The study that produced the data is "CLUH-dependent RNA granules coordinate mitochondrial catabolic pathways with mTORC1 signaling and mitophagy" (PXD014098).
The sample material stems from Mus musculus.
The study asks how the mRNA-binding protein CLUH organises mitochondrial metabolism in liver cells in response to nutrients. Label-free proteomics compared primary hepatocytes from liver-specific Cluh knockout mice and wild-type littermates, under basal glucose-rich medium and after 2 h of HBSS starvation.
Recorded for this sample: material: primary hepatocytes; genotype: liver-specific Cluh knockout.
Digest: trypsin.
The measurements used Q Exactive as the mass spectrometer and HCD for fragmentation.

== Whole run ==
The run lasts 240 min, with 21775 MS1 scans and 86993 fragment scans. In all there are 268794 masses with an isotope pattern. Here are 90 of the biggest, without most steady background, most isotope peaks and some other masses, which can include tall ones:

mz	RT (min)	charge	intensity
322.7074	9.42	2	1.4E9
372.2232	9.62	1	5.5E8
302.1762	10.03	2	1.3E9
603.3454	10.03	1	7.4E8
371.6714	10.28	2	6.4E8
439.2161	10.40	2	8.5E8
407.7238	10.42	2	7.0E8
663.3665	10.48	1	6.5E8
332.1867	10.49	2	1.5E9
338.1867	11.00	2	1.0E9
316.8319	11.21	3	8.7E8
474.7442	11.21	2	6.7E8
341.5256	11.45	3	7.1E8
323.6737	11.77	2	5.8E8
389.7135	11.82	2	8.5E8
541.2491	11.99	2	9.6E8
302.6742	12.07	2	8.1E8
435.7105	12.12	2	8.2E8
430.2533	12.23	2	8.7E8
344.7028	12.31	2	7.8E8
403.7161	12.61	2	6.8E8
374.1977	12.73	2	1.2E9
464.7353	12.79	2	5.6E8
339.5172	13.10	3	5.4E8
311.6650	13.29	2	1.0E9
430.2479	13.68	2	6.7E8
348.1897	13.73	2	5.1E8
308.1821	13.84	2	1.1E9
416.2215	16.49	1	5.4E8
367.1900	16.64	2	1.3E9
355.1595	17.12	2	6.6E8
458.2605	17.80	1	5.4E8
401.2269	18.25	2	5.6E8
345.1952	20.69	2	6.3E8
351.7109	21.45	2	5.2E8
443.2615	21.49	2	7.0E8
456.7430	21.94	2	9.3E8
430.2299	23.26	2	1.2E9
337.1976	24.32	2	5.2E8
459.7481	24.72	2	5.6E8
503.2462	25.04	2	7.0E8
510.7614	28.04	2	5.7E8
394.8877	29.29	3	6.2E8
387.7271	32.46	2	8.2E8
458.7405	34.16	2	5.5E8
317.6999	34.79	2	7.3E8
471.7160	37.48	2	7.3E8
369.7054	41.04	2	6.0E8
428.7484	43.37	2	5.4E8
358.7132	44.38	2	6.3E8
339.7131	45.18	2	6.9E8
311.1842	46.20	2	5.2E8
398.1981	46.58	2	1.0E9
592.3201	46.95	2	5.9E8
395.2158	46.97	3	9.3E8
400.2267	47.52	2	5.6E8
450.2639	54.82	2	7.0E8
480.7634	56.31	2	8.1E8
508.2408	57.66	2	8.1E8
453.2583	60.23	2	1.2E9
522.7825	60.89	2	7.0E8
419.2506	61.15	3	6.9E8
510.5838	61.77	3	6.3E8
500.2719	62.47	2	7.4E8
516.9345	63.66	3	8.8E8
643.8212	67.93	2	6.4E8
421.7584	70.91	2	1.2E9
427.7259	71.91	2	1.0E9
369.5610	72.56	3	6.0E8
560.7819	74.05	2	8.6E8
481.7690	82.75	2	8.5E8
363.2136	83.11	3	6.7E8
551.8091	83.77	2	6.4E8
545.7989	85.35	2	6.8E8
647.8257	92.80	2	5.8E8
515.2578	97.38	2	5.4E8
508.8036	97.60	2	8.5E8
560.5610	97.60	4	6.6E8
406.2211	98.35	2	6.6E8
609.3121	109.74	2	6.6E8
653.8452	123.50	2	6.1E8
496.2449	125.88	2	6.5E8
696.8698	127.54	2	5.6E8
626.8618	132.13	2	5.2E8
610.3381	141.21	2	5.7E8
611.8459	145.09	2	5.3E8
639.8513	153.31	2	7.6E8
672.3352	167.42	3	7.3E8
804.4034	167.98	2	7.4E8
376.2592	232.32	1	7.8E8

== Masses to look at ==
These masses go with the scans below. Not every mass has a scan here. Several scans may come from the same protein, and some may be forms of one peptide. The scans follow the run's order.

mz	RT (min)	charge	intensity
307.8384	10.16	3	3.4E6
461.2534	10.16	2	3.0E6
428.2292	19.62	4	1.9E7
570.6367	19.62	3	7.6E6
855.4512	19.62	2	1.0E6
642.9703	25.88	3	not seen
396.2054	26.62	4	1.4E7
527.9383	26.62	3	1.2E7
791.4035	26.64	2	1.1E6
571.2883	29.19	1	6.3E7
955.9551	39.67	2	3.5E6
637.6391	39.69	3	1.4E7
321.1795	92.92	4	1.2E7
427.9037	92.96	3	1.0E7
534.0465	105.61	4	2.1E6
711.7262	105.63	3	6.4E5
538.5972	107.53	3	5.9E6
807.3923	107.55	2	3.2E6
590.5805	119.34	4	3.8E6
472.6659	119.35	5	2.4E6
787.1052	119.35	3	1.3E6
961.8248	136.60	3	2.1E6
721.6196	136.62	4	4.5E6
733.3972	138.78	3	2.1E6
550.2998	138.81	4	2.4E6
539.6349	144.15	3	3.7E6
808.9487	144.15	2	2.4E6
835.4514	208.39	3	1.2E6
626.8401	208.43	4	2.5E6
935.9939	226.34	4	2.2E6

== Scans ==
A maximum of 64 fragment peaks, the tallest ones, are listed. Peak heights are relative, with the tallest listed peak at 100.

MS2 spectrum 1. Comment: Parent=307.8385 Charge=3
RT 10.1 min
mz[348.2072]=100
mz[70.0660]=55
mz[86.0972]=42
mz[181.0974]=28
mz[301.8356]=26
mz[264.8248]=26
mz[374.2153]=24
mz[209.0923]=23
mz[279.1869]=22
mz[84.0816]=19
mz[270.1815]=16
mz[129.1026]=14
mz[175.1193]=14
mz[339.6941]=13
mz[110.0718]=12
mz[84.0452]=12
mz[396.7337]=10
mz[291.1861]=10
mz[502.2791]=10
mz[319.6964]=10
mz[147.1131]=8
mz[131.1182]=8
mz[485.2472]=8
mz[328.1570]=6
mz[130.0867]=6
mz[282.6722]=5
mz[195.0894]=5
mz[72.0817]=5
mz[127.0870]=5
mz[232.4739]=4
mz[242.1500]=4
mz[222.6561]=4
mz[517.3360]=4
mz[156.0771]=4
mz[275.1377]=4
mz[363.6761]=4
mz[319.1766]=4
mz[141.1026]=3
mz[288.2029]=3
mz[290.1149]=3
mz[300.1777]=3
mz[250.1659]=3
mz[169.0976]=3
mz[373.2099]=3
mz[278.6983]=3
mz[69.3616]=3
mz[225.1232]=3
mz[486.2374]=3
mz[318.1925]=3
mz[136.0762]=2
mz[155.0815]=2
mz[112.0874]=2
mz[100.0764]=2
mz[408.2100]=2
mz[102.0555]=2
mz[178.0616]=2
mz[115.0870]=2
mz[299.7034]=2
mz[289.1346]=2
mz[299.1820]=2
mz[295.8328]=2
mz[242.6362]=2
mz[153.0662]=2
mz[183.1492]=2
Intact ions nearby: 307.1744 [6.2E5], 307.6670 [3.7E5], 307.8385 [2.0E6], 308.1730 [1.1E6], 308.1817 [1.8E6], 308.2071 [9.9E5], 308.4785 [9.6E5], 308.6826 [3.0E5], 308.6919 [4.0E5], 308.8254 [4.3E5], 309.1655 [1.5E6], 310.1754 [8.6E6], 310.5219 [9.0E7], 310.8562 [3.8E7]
Ions assigned: y1 175.1193; y2 288.2029; y3^2+ 222.6561; y4^2+ 291.1861; y5^2+ 319.6964; y6^2+ 348.2072; y6^3+ 232.4739; y7^2+ 396.7337; y7^3+ 264.8248; y4-NH3^2+ 282.6722; y6-NH3^2+ 339.6941; b2-H2O 209.0923; a1 102.0555; parent-H2O^3+ 301.8356; int. PG-CO 127.0870; int. PG 155.0815; int. GH 195.0894; int. GGHR 408.2100; imm(P) 70.0660; imm(E-H2O) 84.0452; imm(L/I) 86.0972; imm(H) 110.0718; imm(R-NH3) 112.0874
Peptide: EPGGHRIR - 0.98
Protein: Fatty acid synthase (Fasn, P19096)

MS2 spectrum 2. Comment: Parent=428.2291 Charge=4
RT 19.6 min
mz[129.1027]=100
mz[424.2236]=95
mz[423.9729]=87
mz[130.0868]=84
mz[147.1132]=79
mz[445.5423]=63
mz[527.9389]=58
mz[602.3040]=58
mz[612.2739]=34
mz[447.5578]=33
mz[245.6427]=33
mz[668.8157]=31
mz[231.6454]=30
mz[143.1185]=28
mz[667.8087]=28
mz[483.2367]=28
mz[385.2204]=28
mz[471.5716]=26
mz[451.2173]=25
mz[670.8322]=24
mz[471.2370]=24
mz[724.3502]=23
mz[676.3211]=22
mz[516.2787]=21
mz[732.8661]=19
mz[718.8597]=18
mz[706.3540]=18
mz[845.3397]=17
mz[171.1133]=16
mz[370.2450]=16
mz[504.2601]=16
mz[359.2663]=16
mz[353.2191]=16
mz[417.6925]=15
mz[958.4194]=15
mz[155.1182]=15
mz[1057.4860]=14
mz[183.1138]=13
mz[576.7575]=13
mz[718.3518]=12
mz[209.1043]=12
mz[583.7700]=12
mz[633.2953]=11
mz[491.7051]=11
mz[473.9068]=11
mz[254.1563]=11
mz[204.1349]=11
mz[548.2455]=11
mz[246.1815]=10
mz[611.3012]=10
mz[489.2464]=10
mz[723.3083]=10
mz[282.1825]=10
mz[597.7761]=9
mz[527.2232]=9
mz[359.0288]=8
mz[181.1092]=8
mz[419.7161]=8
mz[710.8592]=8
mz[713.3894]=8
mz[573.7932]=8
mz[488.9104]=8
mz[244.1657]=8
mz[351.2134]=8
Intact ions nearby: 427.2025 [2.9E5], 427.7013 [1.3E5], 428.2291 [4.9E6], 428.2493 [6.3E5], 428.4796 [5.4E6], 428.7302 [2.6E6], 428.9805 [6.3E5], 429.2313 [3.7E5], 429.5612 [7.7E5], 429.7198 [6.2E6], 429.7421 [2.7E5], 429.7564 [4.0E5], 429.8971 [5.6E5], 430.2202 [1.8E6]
Ions assigned: y1 147.1132; y2 246.1815; y3 359.2663; y9^2+ 516.2787; y10^2+ 573.7932; y11^2+ 602.3040; y12^2+ 670.8322; y12^3+ 447.5578; y13^2+ 706.3540; y13^3+ 471.2370; y14^3+ 504.2601; y15^3+ 527.9389; b4 370.2450; b5^2+ 254.1563; b13^2+ 676.3211; b13^3+ 451.2173; b14^2+ 732.8661; b14^3+ 488.9104; y1-H2O 129.1027; y1-NH3 130.0868; b2-NH3 183.1138; b3-NH3 282.1825; b4-NH3 353.2191; b5-NH3^2+ 245.6427; b9-NH3^2+ 417.6925; b13-NH3^2+ 667.8087; b14-NH3^2+ 724.3502; parent-NH3^4+ 423.9729; int. AV-CO 143.1185; int. AV 171.1133; int. AH-CO 181.1092; int. AH 209.1043; int. RDL 385.2204; parent-NH3^4+ iso1 424.2236; y13^3+ iso1 471.5716; b14^3+ iso1 489.2464
Peptide: KAVAHGDGDTQRDLVK - 0.99
Protein: Fatty acid synthase (Fasn, P19096)

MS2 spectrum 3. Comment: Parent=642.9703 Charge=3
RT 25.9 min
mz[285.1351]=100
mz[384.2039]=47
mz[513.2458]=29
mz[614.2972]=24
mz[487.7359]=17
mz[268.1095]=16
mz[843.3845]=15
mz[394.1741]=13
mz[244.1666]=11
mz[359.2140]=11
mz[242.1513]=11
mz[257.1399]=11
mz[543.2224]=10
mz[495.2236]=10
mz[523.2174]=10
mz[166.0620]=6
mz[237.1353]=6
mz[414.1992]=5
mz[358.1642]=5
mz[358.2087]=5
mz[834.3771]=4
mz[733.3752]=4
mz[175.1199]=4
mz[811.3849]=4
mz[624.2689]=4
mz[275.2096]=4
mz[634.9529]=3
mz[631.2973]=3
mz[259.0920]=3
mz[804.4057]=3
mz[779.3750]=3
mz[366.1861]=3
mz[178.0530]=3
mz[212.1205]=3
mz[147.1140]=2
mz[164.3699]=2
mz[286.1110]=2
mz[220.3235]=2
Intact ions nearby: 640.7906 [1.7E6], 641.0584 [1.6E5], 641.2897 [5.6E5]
Ions assigned: y1 147.1140; y2 244.1666; y7 733.3752; y8 804.4057; y16^2+ 843.3845; b2 242.1513; y10-NH3^2+ 495.2236; y16-CH4SO^2+ 811.3849; y16-H2O^2+ 834.3771
Peptide: LQEM[Oxidation]SSKTDSATDTTAPK - 0.90
Protein: Fatty acid synthase (Fasn, P19096)

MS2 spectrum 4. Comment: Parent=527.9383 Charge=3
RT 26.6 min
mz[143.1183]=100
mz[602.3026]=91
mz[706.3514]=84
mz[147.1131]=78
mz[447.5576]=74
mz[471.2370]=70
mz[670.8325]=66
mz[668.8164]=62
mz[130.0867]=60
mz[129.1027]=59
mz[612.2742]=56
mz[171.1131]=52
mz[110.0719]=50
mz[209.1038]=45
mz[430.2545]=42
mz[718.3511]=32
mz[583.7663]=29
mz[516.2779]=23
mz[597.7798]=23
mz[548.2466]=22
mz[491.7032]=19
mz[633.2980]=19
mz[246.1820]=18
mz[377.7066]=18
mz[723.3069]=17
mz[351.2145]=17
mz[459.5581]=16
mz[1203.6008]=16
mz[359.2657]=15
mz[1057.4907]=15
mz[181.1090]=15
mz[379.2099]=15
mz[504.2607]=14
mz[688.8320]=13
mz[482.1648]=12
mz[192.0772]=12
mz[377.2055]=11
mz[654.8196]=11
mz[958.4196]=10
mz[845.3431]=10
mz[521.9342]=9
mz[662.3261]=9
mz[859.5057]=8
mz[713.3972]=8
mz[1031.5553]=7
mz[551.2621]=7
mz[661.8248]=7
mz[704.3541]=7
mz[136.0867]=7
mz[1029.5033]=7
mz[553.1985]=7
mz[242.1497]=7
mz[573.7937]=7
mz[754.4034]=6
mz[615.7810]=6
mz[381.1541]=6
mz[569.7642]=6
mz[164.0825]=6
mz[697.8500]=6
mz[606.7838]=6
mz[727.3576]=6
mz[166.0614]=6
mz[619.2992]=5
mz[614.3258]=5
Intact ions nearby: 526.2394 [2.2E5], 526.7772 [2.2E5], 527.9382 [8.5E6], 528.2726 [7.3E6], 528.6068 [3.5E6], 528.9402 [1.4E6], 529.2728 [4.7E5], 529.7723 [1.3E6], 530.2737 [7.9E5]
Compared with scan 2, this peptide measures about 128.09 Da lighter. Shared peaks include that scan's y9^2+, y10^2+, y11^2+, y12^2+, y12^3+, y13^2+, y13^3+ and y14^3+. Shifted by that mass, divided by the ion's charge: that scan's b4 to 242.1497 (b3 here), b13^2+ to 612.2742 (b12^2+ here), b14^2+ to 668.8164 (b13^2+ here).
Ions assigned: y1 147.1131; y2 246.1820; y3 359.2657; y7 859.5057; y7^2+ 430.2545; y9 1031.5553; y9^2+ 516.2779; y10^2+ 573.7937; y11 1203.6008; y11^2+ 602.3026; y12^2+ 670.8325; y12^3+ 447.5576; y13^2+ 706.3514; y13^3+ 471.2370; y14^3+ 504.2607; b2 171.1131; b3 242.1497; b4 379.2099; b6 551.2621; b8 723.3069; b12^2+ 612.2742; b13^2+ 668.8164; b14^2+ 718.3511; y1-H2O 129.1027; y1-NH3 130.0867; y12-H2O^2+ 661.8248; y12-NH3^2+ 662.3261; a2 143.1183; a4 351.2145; parent-H2O^3+ 521.9342; int. AH-CO 181.1090; int. AH 209.1038; int. AHGD 381.1541; imm(H) 110.0719
Peptide: AVAHGDGDTQRDLVK - 0.99
Protein: Fatty acid synthase (Fasn, P19096)

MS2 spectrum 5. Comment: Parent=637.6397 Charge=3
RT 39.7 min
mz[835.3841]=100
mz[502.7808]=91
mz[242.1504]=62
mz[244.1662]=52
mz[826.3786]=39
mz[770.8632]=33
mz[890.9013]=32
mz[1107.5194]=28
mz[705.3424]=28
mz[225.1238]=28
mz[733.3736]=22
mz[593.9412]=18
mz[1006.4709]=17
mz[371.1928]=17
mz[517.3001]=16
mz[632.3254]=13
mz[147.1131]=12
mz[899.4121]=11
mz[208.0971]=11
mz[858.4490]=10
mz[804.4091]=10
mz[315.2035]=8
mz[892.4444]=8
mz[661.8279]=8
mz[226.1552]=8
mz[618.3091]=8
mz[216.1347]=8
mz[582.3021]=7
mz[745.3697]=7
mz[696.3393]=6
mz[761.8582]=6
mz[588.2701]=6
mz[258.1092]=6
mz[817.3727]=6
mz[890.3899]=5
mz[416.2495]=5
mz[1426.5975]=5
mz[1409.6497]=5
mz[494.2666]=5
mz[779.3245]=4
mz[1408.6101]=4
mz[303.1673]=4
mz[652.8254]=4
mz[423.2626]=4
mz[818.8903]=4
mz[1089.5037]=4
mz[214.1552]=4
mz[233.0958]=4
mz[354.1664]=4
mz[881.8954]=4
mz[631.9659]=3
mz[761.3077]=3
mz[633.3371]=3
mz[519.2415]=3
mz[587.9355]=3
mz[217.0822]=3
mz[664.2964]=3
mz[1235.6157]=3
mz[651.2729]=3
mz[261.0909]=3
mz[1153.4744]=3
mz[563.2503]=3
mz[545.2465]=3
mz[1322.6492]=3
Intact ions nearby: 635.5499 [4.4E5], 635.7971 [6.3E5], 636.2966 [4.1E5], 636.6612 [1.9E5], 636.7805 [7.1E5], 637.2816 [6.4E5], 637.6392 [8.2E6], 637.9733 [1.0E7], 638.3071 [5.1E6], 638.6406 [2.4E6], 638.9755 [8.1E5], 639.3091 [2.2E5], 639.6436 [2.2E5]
Relative to scan 3, the neutral mass is about 15.99 Da lighter. Shared peaks include scan 3's b2, y1, y2, y7 and y8. Shifted by that mass, divided by the ion's charge: that scan's y16^2+ to 835.3841.
Ions assigned: y1 147.1131; y2 244.1662; y3 315.2035; y4 416.2495; y5 517.3001; y6 632.3254; y7 733.3736; y8 804.4091; y10 1006.4709; y12 1235.6157; y12^2+ 618.3091; y13 1322.6492; y13^2+ 661.8279; y14^2+ 705.3424; y15^2+ 770.8632; y16^2+ 835.3841; y17^2+ 899.4121; b2 242.1504; b3 371.1928; y2-H2O 226.1552; y13-H2O^2+ 652.8254; y14-H2O^2+ 696.3393; y15-H2O^2+ 761.8582; y16-H2O^2+ 826.3786; y17-NH3^2+ 890.9013; b2-NH3 225.1238; b3-NH3 354.1664; b10-H2O^2+ 545.2465; a2 214.1552; parent-NH3^3+ 631.9659; int. SK 216.1347; int. TD 217.0822; int. EM-CO 233.0958; int. QE 258.1092; int. EM 261.0909; int. SSK 303.1673
Peptide: LQEMSSKTDSATDTTAPK - 0.99
Protein: Fatty acid synthase (Fasn, P19096)

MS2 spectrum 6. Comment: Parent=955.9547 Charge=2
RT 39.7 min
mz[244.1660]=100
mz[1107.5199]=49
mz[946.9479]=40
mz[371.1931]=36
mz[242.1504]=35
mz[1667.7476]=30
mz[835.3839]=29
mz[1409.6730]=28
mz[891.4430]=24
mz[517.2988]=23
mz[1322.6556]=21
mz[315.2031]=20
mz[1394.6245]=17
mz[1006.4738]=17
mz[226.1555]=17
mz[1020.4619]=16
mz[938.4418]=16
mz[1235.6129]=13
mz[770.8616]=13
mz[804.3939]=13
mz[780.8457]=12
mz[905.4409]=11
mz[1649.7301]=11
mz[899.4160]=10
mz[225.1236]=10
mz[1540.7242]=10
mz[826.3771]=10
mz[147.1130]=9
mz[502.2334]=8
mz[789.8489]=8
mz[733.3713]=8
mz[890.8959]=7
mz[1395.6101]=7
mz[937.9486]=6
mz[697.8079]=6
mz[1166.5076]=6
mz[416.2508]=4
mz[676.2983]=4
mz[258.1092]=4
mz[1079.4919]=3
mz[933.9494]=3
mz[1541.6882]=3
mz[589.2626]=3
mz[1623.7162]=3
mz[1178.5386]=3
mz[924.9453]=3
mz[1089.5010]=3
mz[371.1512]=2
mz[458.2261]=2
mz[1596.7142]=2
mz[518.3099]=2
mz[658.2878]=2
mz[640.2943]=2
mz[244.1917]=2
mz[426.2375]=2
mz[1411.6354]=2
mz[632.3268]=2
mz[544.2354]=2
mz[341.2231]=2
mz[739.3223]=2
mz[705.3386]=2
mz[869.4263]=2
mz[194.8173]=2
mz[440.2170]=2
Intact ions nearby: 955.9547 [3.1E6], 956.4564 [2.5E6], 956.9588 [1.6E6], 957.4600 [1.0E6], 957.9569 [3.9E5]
The same neutral mass as scan 5, in a different charge state and at about the same time. Shared peaks include scan 5's y7, y10, y12, y13, y14^2+, y15^2+, y16^2+ and y17^2+.
Ions assigned: y1 147.1130; y2 244.1660; y3 315.2031; y4 416.2508; y5 517.2988; y6 632.3268; y7 733.3713; y9 891.4430; y10 1006.4738; y12 1235.6129; y13 1322.6556; y14 1409.6730; y14^2+ 705.3386; y15 1540.7242; y15^2+ 770.8616; y16^2+ 835.3839; y17^2+ 899.4160; b2 242.1504; b3 371.1931; b4 502.2334; b5 589.2626; b6 676.2983; b7 804.3939; b8 905.4409; b9 1020.4619; b11 1178.5386; b12^2+ 640.2943; b13 1394.6245; b13^2+ 697.8079; b15 1596.7142; b16 1667.7476; y2-H2O 226.1555; y16-H2O^2+ 826.3771; y17-NH3^2+ 890.8959; b2-NH3 225.1236; b6-H2O 658.2878; b14-H2O^2+ 739.3223; b15-H2O^2+ 789.8489; b16-H2O 1649.7301; parent-H2O^2+ 946.9479; int. QE 258.1092
Peptide: LQEMSSKTDSATDTTAPK - 0.99
Protein: Fatty acid synthase (Fasn, P19096)

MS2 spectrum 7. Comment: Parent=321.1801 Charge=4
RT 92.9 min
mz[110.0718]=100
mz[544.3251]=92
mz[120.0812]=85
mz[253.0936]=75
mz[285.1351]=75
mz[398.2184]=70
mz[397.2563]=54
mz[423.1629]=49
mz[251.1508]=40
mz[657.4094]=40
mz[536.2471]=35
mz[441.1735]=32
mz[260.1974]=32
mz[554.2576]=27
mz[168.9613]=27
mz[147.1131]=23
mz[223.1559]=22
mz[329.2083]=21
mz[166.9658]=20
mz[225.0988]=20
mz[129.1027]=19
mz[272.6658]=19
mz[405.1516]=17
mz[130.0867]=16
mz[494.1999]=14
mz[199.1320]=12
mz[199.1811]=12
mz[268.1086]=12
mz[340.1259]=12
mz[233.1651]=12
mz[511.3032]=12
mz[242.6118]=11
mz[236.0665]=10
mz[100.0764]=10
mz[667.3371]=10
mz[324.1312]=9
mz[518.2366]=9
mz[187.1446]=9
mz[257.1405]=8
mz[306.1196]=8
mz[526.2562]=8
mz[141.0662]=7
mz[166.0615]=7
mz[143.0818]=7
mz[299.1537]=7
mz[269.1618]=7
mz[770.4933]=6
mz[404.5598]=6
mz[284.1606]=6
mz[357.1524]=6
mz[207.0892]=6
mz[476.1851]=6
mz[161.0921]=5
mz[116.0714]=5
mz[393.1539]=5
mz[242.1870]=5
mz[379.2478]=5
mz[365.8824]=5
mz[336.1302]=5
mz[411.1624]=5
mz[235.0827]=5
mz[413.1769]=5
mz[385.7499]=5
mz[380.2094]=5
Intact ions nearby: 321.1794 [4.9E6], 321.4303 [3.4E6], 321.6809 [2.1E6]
Ions assigned: y1 147.1131; y2 260.1974; y3 397.2563; y3^2+ 199.1320; y4 544.3251; y4^2+ 272.6658; y5 657.4094; y5^2+ 329.2083; y6 770.4933; y6^2+ 385.7499; y9^3+ 365.8824; b3 324.1312; b4 411.1624; y1-H2O 129.1027; y1-NH3 130.0867; y2-H2O 242.1870; y3-H2O 379.2478; b3-H2O 306.1196; b4-H2O 393.1539; b5-H2O 494.1999; int. HS-H2O 207.0892; int. HL-CO 223.1559; int. HS 225.0988; int. HL 251.1508; int. DH 253.0936; int. FH-CO 257.1405; int. FH 285.1351; int. DHS 340.1259; int. LFH 398.2184; int. DHST 441.1735; int. LLFH 511.3032; imm(H) 110.0718; imm(F) 120.0812
Peptide: ADHSTLLFHLK - 0.99
Protein: Asialoglycoprotein receptor 2 (Asgr2, P24721)

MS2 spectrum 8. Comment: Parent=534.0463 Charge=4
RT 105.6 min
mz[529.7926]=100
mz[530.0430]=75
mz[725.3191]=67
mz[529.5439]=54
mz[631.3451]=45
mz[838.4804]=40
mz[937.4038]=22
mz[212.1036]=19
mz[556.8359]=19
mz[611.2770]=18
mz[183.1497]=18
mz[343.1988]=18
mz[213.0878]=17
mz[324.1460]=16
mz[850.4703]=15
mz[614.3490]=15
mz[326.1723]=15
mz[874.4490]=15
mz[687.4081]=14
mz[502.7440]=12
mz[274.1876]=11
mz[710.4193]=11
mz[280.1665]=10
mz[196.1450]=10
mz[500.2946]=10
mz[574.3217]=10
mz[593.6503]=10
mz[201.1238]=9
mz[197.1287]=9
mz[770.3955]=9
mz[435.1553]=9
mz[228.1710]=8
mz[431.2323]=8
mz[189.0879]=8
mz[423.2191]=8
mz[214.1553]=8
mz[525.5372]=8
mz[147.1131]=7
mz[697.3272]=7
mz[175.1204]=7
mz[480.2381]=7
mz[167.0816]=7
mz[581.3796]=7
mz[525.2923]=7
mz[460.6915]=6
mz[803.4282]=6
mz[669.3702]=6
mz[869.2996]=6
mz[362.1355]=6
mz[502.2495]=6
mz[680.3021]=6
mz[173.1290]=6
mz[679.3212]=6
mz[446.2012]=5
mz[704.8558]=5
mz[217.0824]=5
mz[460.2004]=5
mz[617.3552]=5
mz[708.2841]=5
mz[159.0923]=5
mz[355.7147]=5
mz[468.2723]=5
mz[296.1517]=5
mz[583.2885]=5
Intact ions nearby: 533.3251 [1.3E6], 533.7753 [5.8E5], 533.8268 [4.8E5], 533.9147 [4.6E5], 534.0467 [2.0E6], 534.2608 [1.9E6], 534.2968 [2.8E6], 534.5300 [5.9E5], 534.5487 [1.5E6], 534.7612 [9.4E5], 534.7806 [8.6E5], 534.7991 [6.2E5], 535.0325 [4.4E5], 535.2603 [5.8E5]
Ions assigned: y1 175.1204; y2 274.1876; y4^2+ 280.1665; y8^2+ 500.2946; y9^2+ 556.8359; y10^2+ 614.3490; y14^3+ 593.6503; y15^3+ 631.3451; y6-NH3 770.3955; b8-H2O^2+ 502.2495; b8-NH3^2+ 502.7440; a2 214.1553; parent-H2O^4+ 529.5439; parent-NH3^4+ 529.7926; parent-NH3^4+ iso1 530.0430
Peptide: QILEREHDLVLPMREVR - 0.99
Protein: Fatty acid synthase (Fasn, P19096)
Likely interfering peptide: HWVGMNPNL [z=2] - b2 324.1460; y3 343.1988; b4 480.2381; b5 611.2770; b6 725.3191

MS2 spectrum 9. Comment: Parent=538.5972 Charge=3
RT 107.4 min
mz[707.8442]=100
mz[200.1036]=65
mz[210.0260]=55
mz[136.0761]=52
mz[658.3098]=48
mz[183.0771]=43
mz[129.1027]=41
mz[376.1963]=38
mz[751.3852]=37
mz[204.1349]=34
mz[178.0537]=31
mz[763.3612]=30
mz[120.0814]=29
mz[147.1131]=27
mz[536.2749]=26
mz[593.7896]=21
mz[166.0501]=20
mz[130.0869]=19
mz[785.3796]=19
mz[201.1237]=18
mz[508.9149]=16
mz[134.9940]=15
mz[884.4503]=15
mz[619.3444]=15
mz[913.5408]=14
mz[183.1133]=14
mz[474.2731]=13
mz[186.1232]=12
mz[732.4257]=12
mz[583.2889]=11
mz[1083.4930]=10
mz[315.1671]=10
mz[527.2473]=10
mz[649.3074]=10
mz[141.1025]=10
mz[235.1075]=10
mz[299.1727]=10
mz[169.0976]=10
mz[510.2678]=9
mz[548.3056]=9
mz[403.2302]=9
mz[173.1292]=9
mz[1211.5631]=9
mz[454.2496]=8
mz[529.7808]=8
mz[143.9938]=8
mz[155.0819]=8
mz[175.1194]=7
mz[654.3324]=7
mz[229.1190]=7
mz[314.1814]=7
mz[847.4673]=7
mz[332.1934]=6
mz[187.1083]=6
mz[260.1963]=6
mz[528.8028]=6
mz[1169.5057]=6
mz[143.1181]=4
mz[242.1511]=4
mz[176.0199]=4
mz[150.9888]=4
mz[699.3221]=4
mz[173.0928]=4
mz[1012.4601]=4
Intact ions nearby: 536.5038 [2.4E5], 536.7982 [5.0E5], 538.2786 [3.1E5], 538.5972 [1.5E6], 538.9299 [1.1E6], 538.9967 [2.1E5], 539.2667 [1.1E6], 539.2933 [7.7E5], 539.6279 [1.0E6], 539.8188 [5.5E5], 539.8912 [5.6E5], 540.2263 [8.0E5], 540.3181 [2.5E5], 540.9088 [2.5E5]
Ions assigned: y1 147.1131; y2 204.1349; y3 332.1934; y4 403.2302; y9^2+ 536.2749; y10^2+ 593.7896; y11^2+ 658.3098; y12^2+ 707.8442; b2 200.1036; b3 299.1727; b10 1211.5631; y1-H2O 129.1027; y1-NH3 130.0869; y2-H2O 186.1232; y2-NH3 187.1083; y3-H2O 314.1814; y3-NH3 315.1671; y11-H2O^2+ 649.3074; y13-NH3^2+ 763.3612; b2-NH3 183.0771; int. VE-CO 201.1237; int. VE 229.1190; imm(F) 120.0814; imm(Y) 136.0761
Peptide: AQVEDAFRYMAQGK - 0.99
Protein: Fatty acid synthase (Fasn, P19096)

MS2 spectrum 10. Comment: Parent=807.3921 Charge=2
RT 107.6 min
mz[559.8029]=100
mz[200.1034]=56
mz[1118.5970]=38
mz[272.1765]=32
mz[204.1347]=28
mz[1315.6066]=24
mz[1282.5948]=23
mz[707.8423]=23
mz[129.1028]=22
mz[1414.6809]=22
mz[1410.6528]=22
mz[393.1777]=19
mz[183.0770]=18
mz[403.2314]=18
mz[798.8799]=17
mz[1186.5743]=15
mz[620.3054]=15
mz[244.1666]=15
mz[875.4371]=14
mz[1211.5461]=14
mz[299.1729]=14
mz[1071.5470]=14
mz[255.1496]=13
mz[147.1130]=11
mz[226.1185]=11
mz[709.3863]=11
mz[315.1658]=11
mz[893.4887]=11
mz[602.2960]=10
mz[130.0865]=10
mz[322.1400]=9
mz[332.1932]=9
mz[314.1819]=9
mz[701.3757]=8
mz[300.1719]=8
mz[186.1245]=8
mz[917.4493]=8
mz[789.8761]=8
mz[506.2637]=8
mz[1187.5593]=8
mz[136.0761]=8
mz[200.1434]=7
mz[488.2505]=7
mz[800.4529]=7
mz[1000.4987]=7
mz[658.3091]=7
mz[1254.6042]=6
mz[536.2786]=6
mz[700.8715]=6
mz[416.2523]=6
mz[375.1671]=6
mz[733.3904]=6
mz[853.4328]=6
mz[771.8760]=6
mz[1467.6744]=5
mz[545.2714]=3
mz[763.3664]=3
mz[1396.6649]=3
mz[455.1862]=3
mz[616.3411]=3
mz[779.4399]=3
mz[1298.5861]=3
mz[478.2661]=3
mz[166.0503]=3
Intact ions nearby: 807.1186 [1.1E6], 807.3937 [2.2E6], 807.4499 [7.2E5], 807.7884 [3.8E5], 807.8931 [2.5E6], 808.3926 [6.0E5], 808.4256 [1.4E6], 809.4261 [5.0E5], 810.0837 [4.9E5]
Same neutral mass as scan 9, in a different charge state and at about the same time. Recurring here: that scan's b10, y1, y2, y3, y4, y9^2+, y11^2+ and y12^2+.
Ions assigned: y1 147.1130; y2 204.1347; y3 332.1932; y4 403.2314; y7 853.4328; y8 1000.4987; y9 1071.5470; y9^2+ 536.2786; y10 1186.5743; y11 1315.6066; y11^2+ 658.3091; y12 1414.6809; y12^2+ 707.8423; y13^2+ 771.8760; b2 200.1034; b3 299.1729; b8 917.4493; b10 1211.5461; b11 1282.5948; b12 1410.6528; b13 1467.6744; y1-H2O 129.1028; y1-NH3 130.0865; y2-H2O 186.1245; y3-H2O 314.1819; y3-NH3 315.1658; y11-NH3 1298.5861; y12-H2O 1396.6649; y13-NH3^2+ 763.3664; b2-NH3 183.0770; a11 1254.6042; parent-NH3^2+ 798.8799; imm(Y) 136.0761
Peptide: AQVEDAFRYMAQGK - 0.99
Protein: Fatty acid synthase (Fasn, P19096)

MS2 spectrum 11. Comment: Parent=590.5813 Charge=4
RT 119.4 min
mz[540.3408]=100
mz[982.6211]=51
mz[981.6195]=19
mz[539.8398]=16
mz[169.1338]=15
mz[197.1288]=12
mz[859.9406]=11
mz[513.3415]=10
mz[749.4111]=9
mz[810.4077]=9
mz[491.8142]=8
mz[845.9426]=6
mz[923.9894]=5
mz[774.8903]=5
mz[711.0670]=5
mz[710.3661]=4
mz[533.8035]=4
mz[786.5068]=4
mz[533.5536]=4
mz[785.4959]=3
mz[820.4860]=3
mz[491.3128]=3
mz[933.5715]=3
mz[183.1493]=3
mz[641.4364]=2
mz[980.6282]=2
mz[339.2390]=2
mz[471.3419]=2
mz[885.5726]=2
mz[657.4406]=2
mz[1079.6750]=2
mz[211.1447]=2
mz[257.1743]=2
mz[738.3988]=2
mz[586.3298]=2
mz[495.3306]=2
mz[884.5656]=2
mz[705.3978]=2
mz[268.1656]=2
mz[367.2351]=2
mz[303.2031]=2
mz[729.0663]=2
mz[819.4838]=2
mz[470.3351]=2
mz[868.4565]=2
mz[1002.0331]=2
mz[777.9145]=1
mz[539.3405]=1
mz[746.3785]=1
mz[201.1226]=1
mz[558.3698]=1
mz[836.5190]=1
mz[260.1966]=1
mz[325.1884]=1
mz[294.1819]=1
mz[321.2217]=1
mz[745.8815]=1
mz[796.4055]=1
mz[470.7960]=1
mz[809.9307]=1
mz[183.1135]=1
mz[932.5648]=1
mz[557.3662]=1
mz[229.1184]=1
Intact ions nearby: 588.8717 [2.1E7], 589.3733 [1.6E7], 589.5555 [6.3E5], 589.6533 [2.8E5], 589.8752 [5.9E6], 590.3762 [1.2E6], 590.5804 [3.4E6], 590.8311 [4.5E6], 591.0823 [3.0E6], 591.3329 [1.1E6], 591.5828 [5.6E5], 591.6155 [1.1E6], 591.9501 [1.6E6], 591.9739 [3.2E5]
Ions assigned: y3 303.2031; y5 513.3415; y5^2+ 257.1743; y6 641.4364; y6^2+ 321.2217; y9^2+ 470.7960; y19^3+ 711.0670; y19^4+ 533.5536; y20^3+ 749.4111; b2 229.1184; b12^2+ 710.3661; b13^2+ 774.8903; b14^2+ 810.4077; b15^2+ 859.9406; b16^2+ 923.9894; b20^3+ 738.3988; a2 201.1226; parent-NH3^4+ 586.3298; y19^4+ iso1 533.8035
Peptide: LDSFRESILRSDEAVKPLGVK - 0.90
Protein: Fatty acid synthase (Fasn, P19096)

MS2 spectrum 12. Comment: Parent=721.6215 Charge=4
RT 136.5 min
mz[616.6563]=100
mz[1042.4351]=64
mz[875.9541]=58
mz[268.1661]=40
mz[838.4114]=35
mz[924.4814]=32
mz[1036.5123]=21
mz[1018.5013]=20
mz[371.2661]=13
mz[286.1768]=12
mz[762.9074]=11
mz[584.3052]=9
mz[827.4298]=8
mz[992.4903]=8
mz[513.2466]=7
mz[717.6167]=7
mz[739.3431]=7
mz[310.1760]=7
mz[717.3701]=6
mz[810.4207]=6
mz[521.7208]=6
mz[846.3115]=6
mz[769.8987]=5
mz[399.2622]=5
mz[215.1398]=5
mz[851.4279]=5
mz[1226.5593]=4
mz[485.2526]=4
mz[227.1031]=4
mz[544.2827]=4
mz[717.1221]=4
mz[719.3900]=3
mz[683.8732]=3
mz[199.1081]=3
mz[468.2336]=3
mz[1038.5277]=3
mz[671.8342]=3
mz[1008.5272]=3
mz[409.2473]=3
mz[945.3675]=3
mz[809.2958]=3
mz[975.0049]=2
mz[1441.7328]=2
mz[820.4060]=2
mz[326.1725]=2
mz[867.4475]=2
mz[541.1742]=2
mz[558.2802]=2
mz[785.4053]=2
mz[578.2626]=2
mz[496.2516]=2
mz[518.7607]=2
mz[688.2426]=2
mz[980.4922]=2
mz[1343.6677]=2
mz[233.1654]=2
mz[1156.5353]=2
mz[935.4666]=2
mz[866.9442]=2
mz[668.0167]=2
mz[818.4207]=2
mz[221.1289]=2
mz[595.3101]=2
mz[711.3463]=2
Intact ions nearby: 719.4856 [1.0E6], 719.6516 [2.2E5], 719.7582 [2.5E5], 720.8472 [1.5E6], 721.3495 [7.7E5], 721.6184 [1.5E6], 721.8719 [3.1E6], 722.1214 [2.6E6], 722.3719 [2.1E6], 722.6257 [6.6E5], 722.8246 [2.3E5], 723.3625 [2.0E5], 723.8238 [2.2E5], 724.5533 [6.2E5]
Ions assigned: y2 310.1760; y3 409.2473; y5 595.3101; y12^2+ 683.8732; y13^2+ 719.3900; y14^2+ 762.9074; y15^2+ 827.4298; y16^2+ 875.9541; y16^3+ 584.3052; y17^2+ 924.4814; y17^3+ 616.6563; y18^2+ 975.0049; b4 513.2466; b6 739.3431; b7 838.4114; b8 935.4666; b8^2+ 468.2336; b9 1036.5123; b9^2+ 518.7607; y15-H2O^2+ 818.4207; y16-H2O^2+ 866.9442; y16-NH3^2+ 867.4475; b7-H2O 820.4060; b9-H2O 1018.5013; b10-H2O^2+ 558.2802; a2 233.1654; a4 485.2526; a6 711.3463; a7 810.4207; parent-H2O^4+ 717.1221; parent-NH3^4+ 717.3701; int. PT 199.1081; int. LT 215.1398; int. PE 227.1031; int. PEV 326.1725; parent-NH3^4+ iso1 717.6167
Peptide: LFDHPEVPTPPESASVSRLTQGEVYK - 0.99
Protein: Fatty acid synthase (Fasn, P19096)

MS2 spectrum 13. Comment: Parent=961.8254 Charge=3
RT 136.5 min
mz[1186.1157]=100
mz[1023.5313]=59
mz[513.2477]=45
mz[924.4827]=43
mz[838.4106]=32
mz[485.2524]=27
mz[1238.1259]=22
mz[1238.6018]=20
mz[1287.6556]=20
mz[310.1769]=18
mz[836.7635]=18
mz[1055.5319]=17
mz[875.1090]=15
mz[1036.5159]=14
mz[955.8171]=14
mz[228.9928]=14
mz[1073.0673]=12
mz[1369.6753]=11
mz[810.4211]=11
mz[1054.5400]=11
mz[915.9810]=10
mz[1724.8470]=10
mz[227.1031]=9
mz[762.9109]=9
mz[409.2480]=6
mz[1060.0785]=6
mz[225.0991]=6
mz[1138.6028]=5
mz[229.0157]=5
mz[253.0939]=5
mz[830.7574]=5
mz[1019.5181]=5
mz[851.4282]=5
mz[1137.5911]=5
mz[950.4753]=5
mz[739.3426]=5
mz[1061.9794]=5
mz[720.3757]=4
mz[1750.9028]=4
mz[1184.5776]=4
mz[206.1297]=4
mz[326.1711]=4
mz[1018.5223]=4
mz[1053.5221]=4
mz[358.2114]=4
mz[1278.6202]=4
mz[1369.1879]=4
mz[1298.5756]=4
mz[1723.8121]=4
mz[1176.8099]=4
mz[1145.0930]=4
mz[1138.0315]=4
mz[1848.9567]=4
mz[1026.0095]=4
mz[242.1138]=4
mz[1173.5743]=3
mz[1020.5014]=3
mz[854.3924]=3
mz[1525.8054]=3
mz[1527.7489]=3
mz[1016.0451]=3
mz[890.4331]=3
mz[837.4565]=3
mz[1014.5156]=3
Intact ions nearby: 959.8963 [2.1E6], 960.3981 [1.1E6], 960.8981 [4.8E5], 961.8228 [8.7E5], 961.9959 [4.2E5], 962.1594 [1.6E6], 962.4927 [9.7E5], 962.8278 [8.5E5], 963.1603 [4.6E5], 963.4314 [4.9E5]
The same neutral mass as scan 12, at another charge and at about the same time. Recurring here: that scan's b4, b6, b7, b9, y2, y3, y14^2+ and y17^2+.
Ions assigned: y2 310.1769; y3 409.2480; y14^2+ 762.9109; y16 1750.9028; y17^2+ 924.4827; y19^2+ 1023.5313; y20^2+ 1073.0673; y21^2+ 1137.5911; y22^2+ 1186.1157; y23^3+ 836.7635; y24^3+ 875.1090; b4 513.2477; b6 739.3426; b7 838.4106; b9 1036.5159; b21^2+ 1145.0930; b23^2+ 1238.1259; b24^2+ 1287.6556; b25^2+ 1369.1879; y17-NH3^2+ 915.9810; y19-H2O^2+ 1014.5156; a4 485.2524; a7 810.4211; parent-H2O^3+ 955.8171; int. DH-CO 225.0991; int. PE 227.1031; int. DH 253.0939; int. PEV 326.1711
Peptide: LFDHPEVPTPPESASVSRLTQGEVYK - 0.90
Protein: Fatty acid synthase (Fasn, P19096)

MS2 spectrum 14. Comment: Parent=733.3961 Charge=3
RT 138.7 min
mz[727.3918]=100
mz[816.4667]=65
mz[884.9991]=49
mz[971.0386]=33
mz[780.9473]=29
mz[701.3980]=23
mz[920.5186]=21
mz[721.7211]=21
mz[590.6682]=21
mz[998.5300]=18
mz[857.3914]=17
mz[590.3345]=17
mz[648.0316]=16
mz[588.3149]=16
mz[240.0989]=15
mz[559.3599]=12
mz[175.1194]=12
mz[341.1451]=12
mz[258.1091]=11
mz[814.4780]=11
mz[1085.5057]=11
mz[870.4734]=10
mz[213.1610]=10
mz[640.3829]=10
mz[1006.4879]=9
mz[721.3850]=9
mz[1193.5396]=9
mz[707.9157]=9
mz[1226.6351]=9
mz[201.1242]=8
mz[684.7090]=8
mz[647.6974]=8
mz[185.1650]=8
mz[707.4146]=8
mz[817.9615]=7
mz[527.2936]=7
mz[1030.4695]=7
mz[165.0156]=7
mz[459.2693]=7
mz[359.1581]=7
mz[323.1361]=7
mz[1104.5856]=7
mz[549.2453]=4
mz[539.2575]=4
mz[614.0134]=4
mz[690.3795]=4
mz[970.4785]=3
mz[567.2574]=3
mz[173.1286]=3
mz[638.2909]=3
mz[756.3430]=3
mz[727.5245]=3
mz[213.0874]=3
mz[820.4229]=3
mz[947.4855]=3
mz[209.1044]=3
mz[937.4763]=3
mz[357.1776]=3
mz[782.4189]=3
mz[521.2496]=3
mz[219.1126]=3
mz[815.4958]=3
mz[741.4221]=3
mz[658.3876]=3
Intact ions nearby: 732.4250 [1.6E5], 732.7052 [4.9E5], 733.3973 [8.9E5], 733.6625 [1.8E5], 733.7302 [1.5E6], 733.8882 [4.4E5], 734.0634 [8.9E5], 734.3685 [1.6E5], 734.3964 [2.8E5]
Ions assigned: y1 175.1194; y5 559.3599; y13^2+ 707.4146; y14^2+ 780.9473; y15^2+ 816.4667; y16^2+ 884.9991; y17^2+ 920.5186; y17^3+ 614.0134; y18^2+ 971.0386; y18^3+ 647.6974; y19^3+ 690.3795; b2 258.1091; b3 359.1581; b5 567.2574; b6 638.2909; b15^2+ 820.4229; y8-NH3 870.4734; b2-H2O 240.0989; b3-H2O 341.1451; b5-H2O 549.2453; b18-NH3^2+ 947.4855; a5 539.2575; parent-H2O^3+ 727.3918; int. SI-CO 173.1286; int. VL-CO 185.1650; int. SI 201.1242; int. AH 209.1044; int. VL 213.1610; int. AF 219.1126; int. GDLA 357.1776; y18^3+ iso1 648.0316; y13^2+ iso1 707.9157
Peptide: EQTAHAFVNVLTRGDLASIR - 0.90
Protein: Fatty acid synthase (Fasn, P19096)

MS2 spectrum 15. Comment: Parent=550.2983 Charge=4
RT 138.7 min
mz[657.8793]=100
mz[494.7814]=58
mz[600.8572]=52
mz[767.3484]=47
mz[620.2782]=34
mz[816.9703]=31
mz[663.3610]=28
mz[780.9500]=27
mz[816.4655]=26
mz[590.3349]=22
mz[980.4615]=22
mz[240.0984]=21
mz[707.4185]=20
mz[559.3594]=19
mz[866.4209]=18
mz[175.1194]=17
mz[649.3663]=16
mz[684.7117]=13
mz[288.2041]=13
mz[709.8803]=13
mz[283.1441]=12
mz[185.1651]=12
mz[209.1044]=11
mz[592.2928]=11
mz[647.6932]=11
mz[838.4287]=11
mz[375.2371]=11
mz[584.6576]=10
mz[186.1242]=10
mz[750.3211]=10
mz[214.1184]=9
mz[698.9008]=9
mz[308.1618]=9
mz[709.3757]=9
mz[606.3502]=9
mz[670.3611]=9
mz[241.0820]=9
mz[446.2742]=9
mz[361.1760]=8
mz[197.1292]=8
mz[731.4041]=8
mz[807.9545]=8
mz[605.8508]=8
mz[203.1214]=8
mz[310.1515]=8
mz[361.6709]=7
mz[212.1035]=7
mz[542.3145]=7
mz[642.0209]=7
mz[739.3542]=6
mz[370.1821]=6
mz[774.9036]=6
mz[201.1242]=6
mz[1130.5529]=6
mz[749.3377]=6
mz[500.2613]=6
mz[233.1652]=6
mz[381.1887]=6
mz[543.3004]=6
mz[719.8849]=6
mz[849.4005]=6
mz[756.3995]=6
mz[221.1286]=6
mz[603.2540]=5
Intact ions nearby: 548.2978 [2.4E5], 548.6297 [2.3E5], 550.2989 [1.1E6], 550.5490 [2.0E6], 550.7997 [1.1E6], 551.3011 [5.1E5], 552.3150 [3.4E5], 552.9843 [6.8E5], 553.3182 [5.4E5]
The same neutral mass as scan 14, in a different charge state and at about the same time. Shared peaks include that scan's y1, y5, y13^2+, y14^2+, y15^2+ and y18^3+.
Ions assigned: y1 175.1194; y2 288.2041; y3 375.2371; y4 446.2742; y5 559.3594; y7 731.4041; y9^2+ 494.7814; y11^2+ 600.8572; y12^2+ 657.8793; y13^2+ 707.4185; y14^2+ 780.9500; y15^2+ 816.4655; y16^3+ 590.3349; y18^3+ 647.6932; y10-H2O^2+ 542.3145; y12-NH3^2+ 649.3663; y13-NH3^2+ 698.9008; y15-NH3^2+ 807.9545; b2-H2O 240.0984; b2-NH3 241.0820; b6-H2O 620.2782; b7-H2O 767.3484; b8-H2O 866.4209; b9-H2O 980.4615; int. VN-CO 186.1242; int. SI 201.1242; int. AH 209.1044; int. VN 214.1184; int. TAH 310.1515; int. TAHA 381.1887; y15^2+ iso1 816.9703
Peptide: EQTAHAFVNVLTRGDLASIR - 0.99
Protein: Fatty acid synthase (Fasn, P19096)

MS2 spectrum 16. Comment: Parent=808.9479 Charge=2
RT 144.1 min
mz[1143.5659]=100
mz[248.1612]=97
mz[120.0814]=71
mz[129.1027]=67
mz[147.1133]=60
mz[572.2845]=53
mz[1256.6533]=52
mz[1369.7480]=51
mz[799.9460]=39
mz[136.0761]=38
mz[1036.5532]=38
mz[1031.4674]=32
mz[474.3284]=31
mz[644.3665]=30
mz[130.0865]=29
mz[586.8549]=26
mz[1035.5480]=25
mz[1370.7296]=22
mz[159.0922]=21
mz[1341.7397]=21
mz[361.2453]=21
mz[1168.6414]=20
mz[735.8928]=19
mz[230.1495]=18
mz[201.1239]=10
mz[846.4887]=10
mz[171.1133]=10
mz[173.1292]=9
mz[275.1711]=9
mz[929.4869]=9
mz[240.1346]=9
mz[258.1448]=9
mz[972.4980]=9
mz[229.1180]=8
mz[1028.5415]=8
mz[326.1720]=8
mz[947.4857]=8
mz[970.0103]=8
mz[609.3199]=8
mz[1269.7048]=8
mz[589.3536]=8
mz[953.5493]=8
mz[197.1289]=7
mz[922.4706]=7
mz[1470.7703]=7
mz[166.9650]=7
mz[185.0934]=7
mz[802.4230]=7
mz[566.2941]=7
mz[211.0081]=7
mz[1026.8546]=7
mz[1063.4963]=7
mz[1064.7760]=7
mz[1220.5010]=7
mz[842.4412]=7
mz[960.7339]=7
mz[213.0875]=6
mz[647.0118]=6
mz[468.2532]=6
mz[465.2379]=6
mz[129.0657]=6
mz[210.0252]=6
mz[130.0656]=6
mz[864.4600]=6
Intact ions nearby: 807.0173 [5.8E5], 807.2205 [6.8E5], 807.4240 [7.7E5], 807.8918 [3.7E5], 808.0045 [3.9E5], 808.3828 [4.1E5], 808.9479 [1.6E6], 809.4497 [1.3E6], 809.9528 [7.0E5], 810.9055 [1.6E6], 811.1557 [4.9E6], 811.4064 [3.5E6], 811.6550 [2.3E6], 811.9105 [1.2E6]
Ions assigned: y1 147.1133; y2 248.1612; y3 361.2453; y4 474.3284; y5 589.3536; y8 846.4887; y11^2+ 586.8549; y12^2+ 644.3665; b2 201.1239; b8 842.4412; b9^2+ 465.2379; b10 1028.5415; b11 1143.5659; b11^2+ 572.2845; b12 1256.6533; b13 1369.7480; b14 1470.7703; b14^2+ 735.8928; y1-H2O 129.1027; y1-NH3 130.0865; y2-H2O 230.1495; y12-H2O 1269.7048; a2 173.1292; a13 1341.7397; parent-H2O^2+ 799.9460; int. VA 171.1133; int. DL 229.1180; int. ASV-H2O 240.1346; int. ASV 258.1448
Peptide: SLEDRVAASVDLITK - 0.99
Protein: Fatty acid synthase (Fasn, P19096)

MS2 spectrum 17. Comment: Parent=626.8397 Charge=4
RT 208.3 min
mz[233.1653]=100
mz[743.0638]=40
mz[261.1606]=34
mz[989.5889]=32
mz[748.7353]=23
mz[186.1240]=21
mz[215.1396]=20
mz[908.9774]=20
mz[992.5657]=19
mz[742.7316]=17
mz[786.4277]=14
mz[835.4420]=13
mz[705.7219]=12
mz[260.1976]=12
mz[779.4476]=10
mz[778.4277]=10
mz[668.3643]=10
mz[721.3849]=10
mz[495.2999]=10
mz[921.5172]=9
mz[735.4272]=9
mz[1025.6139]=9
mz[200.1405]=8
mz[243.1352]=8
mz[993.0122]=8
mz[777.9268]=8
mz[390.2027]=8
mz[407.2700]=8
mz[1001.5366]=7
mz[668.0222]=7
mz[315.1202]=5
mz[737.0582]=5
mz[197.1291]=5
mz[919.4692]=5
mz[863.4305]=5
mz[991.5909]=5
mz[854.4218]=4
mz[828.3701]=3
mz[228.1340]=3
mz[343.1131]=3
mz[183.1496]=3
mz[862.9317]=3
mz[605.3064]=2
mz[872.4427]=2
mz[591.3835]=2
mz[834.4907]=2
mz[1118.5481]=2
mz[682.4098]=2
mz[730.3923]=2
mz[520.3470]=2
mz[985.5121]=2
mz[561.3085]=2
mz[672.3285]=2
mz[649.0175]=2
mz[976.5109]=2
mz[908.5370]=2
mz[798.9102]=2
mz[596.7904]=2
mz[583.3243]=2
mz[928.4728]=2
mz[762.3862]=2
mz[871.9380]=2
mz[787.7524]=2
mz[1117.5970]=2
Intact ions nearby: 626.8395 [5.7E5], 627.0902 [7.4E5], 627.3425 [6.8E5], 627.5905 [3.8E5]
Ions assigned: y2 260.1976; y3 407.2700; y4 520.3470; y5 591.3835; y7 779.4476; y9 989.5889; y9^2+ 495.2999; y13^2+ 721.3849; y14^2+ 777.9268; y15^2+ 835.4420; y16^2+ 908.9774; y17^3+ 649.0175; y18^2+ 1001.5366; y18^3+ 668.0222; y19^3+ 705.7219; y20^3+ 748.7353; y21^3+ 786.4277; b2 261.1606; b3 390.2027; b18^2+ 993.0122; a2 233.1653; int. GK 186.1240; int. LE-CO 215.1396; int. LE 243.1352; int. PLGMAI 583.3243; y14^2+ iso1 778.4277
Peptide: FLEIGKFDLSNNHPLGMAIFLK - 0.99
Protein: Fatty acid synthase (Fasn, P19096)

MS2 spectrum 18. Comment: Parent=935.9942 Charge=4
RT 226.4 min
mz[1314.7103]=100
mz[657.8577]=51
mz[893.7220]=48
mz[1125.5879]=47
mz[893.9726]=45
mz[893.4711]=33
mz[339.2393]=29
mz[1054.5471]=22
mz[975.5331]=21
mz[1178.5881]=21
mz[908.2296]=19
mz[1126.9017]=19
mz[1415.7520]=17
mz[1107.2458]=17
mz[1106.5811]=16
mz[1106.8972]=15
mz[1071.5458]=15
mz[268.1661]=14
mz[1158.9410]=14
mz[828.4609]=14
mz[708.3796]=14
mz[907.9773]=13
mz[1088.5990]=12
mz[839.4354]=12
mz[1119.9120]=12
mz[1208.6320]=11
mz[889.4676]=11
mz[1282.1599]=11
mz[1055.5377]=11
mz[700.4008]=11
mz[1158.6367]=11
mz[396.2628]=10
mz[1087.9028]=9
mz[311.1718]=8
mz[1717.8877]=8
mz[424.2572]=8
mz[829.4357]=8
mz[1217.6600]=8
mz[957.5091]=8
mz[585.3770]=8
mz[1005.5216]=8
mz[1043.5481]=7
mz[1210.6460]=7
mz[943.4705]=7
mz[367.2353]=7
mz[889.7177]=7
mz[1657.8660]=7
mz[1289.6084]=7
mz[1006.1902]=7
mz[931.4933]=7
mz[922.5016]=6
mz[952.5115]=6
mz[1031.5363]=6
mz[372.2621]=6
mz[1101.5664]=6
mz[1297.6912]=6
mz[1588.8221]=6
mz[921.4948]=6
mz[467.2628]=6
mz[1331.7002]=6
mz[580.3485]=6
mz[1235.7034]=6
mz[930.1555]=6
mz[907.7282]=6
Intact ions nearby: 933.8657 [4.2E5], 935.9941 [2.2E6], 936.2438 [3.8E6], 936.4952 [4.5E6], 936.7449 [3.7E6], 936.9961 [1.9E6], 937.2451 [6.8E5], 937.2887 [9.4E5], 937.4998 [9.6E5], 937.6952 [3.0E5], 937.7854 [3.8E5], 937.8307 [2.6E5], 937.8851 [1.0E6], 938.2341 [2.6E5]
Ions assigned: y3 372.2621; y5 585.3770; y6 700.4008; y7 828.4609; y8 975.5331; y10 1217.6600; y11 1314.7103; y11^2+ 657.8577; y12 1415.7520; y12^2+ 708.3796; y14 1657.8660; y14^2+ 829.4357; y26^3+ 1005.5216; y27^3+ 1054.5471; y29^3+ 1106.5811; y30^3+ 1125.5879; y32^4+ 893.4711; y33^4+ 907.7282; b3 268.1661; b4 367.2353; b5 424.2572; b7 580.3485; b18^2+ 921.4948; y8-H2O 957.5091; y11-NH3 1297.6912; y20-NH3^2+ 1178.5881; a4 339.2393; a5 396.2628; parent-H2O^4+ 931.4933; int. GPVG 311.1718; y32^4+ iso1 893.7220; y32^4+ iso2 893.9726; y33^4+ iso1 907.9773; y33^4+ iso2 908.2296
Peptide: LGPVGGVFNLAMVLRDAMLENQTPELFQDVNKPK - 0.90
Protein: Fatty acid synthase (Fasn, P19096)

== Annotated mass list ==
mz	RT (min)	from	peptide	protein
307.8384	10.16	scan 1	EPGGHRIR	Fasn
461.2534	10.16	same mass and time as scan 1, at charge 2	EPGGHRIR	Fasn
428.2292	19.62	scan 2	KAVAHGDGDTQRDLVK	Fasn
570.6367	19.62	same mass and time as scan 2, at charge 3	KAVAHGDGDTQRDLVK	Fasn
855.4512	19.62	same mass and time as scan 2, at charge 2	KAVAHGDGDTQRDLVK	Fasn
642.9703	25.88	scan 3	LQEM[Oxidation]SSKTDSATDTTAPK	Fasn
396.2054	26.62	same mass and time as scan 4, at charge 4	AVAHGDGDTQRDLVK	Fasn
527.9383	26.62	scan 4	AVAHGDGDTQRDLVK	Fasn
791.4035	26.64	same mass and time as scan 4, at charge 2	AVAHGDGDTQRDLVK	Fasn
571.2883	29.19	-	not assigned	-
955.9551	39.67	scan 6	LQEMSSKTDSATDTTAPK	Fasn
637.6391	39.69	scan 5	LQEMSSKTDSATDTTAPK	Fasn
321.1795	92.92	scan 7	ADHSTLLFHLK	Asgr2
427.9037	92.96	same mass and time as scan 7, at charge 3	ADHSTLLFHLK	Asgr2
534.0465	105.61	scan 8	QILEREHDLVLPMREVR	Fasn
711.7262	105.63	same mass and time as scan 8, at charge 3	QILEREHDLVLPMREVR	Fasn
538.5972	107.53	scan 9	AQVEDAFRYMAQGK	Fasn
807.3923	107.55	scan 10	AQVEDAFRYMAQGK	Fasn
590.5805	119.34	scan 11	LDSFRESILRSDEAVKPLGVK	Fasn
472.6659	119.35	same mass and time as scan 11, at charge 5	LDSFRESILRSDEAVKPLGVK	Fasn
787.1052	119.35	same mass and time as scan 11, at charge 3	LDSFRESILRSDEAVKPLGVK	Fasn
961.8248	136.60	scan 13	LFDHPEVPTPPESASVSRLTQGEVYK	Fasn
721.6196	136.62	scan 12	LFDHPEVPTPPESASVSRLTQGEVYK	Fasn
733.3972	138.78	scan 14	EQTAHAFVNVLTRGDLASIR	Fasn
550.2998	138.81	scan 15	EQTAHAFVNVLTRGDLASIR	Fasn
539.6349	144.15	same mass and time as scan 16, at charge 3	SLEDRVAASVDLITK	Fasn
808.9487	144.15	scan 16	SLEDRVAASVDLITK	Fasn
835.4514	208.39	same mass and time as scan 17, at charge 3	FLEIGKFDLSNNHPLGMAIFLK	Fasn
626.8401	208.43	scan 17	FLEIGKFDLSNNHPLGMAIFLK	Fasn
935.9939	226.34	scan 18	LGPVGGVFNLAMVLRDAMLENQTPELFQDVNKPK	Fasn

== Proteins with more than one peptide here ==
- Scans 1, 2, 3, 4, 5, 6, 8, 9, 10, 11, 12, 13, 14, 15, 16, 17 and 18: 12 peptides of Fatty acid synthase (Fasn, P19096). These scans cover residues 513-533, 968-993, 1456-1463, 1519-1538, 1759-1780, 1827-1840, 1955-1988, 2108-2123, 2158-2174, 2181-2198 and 2385-2399 of its 2504 residues.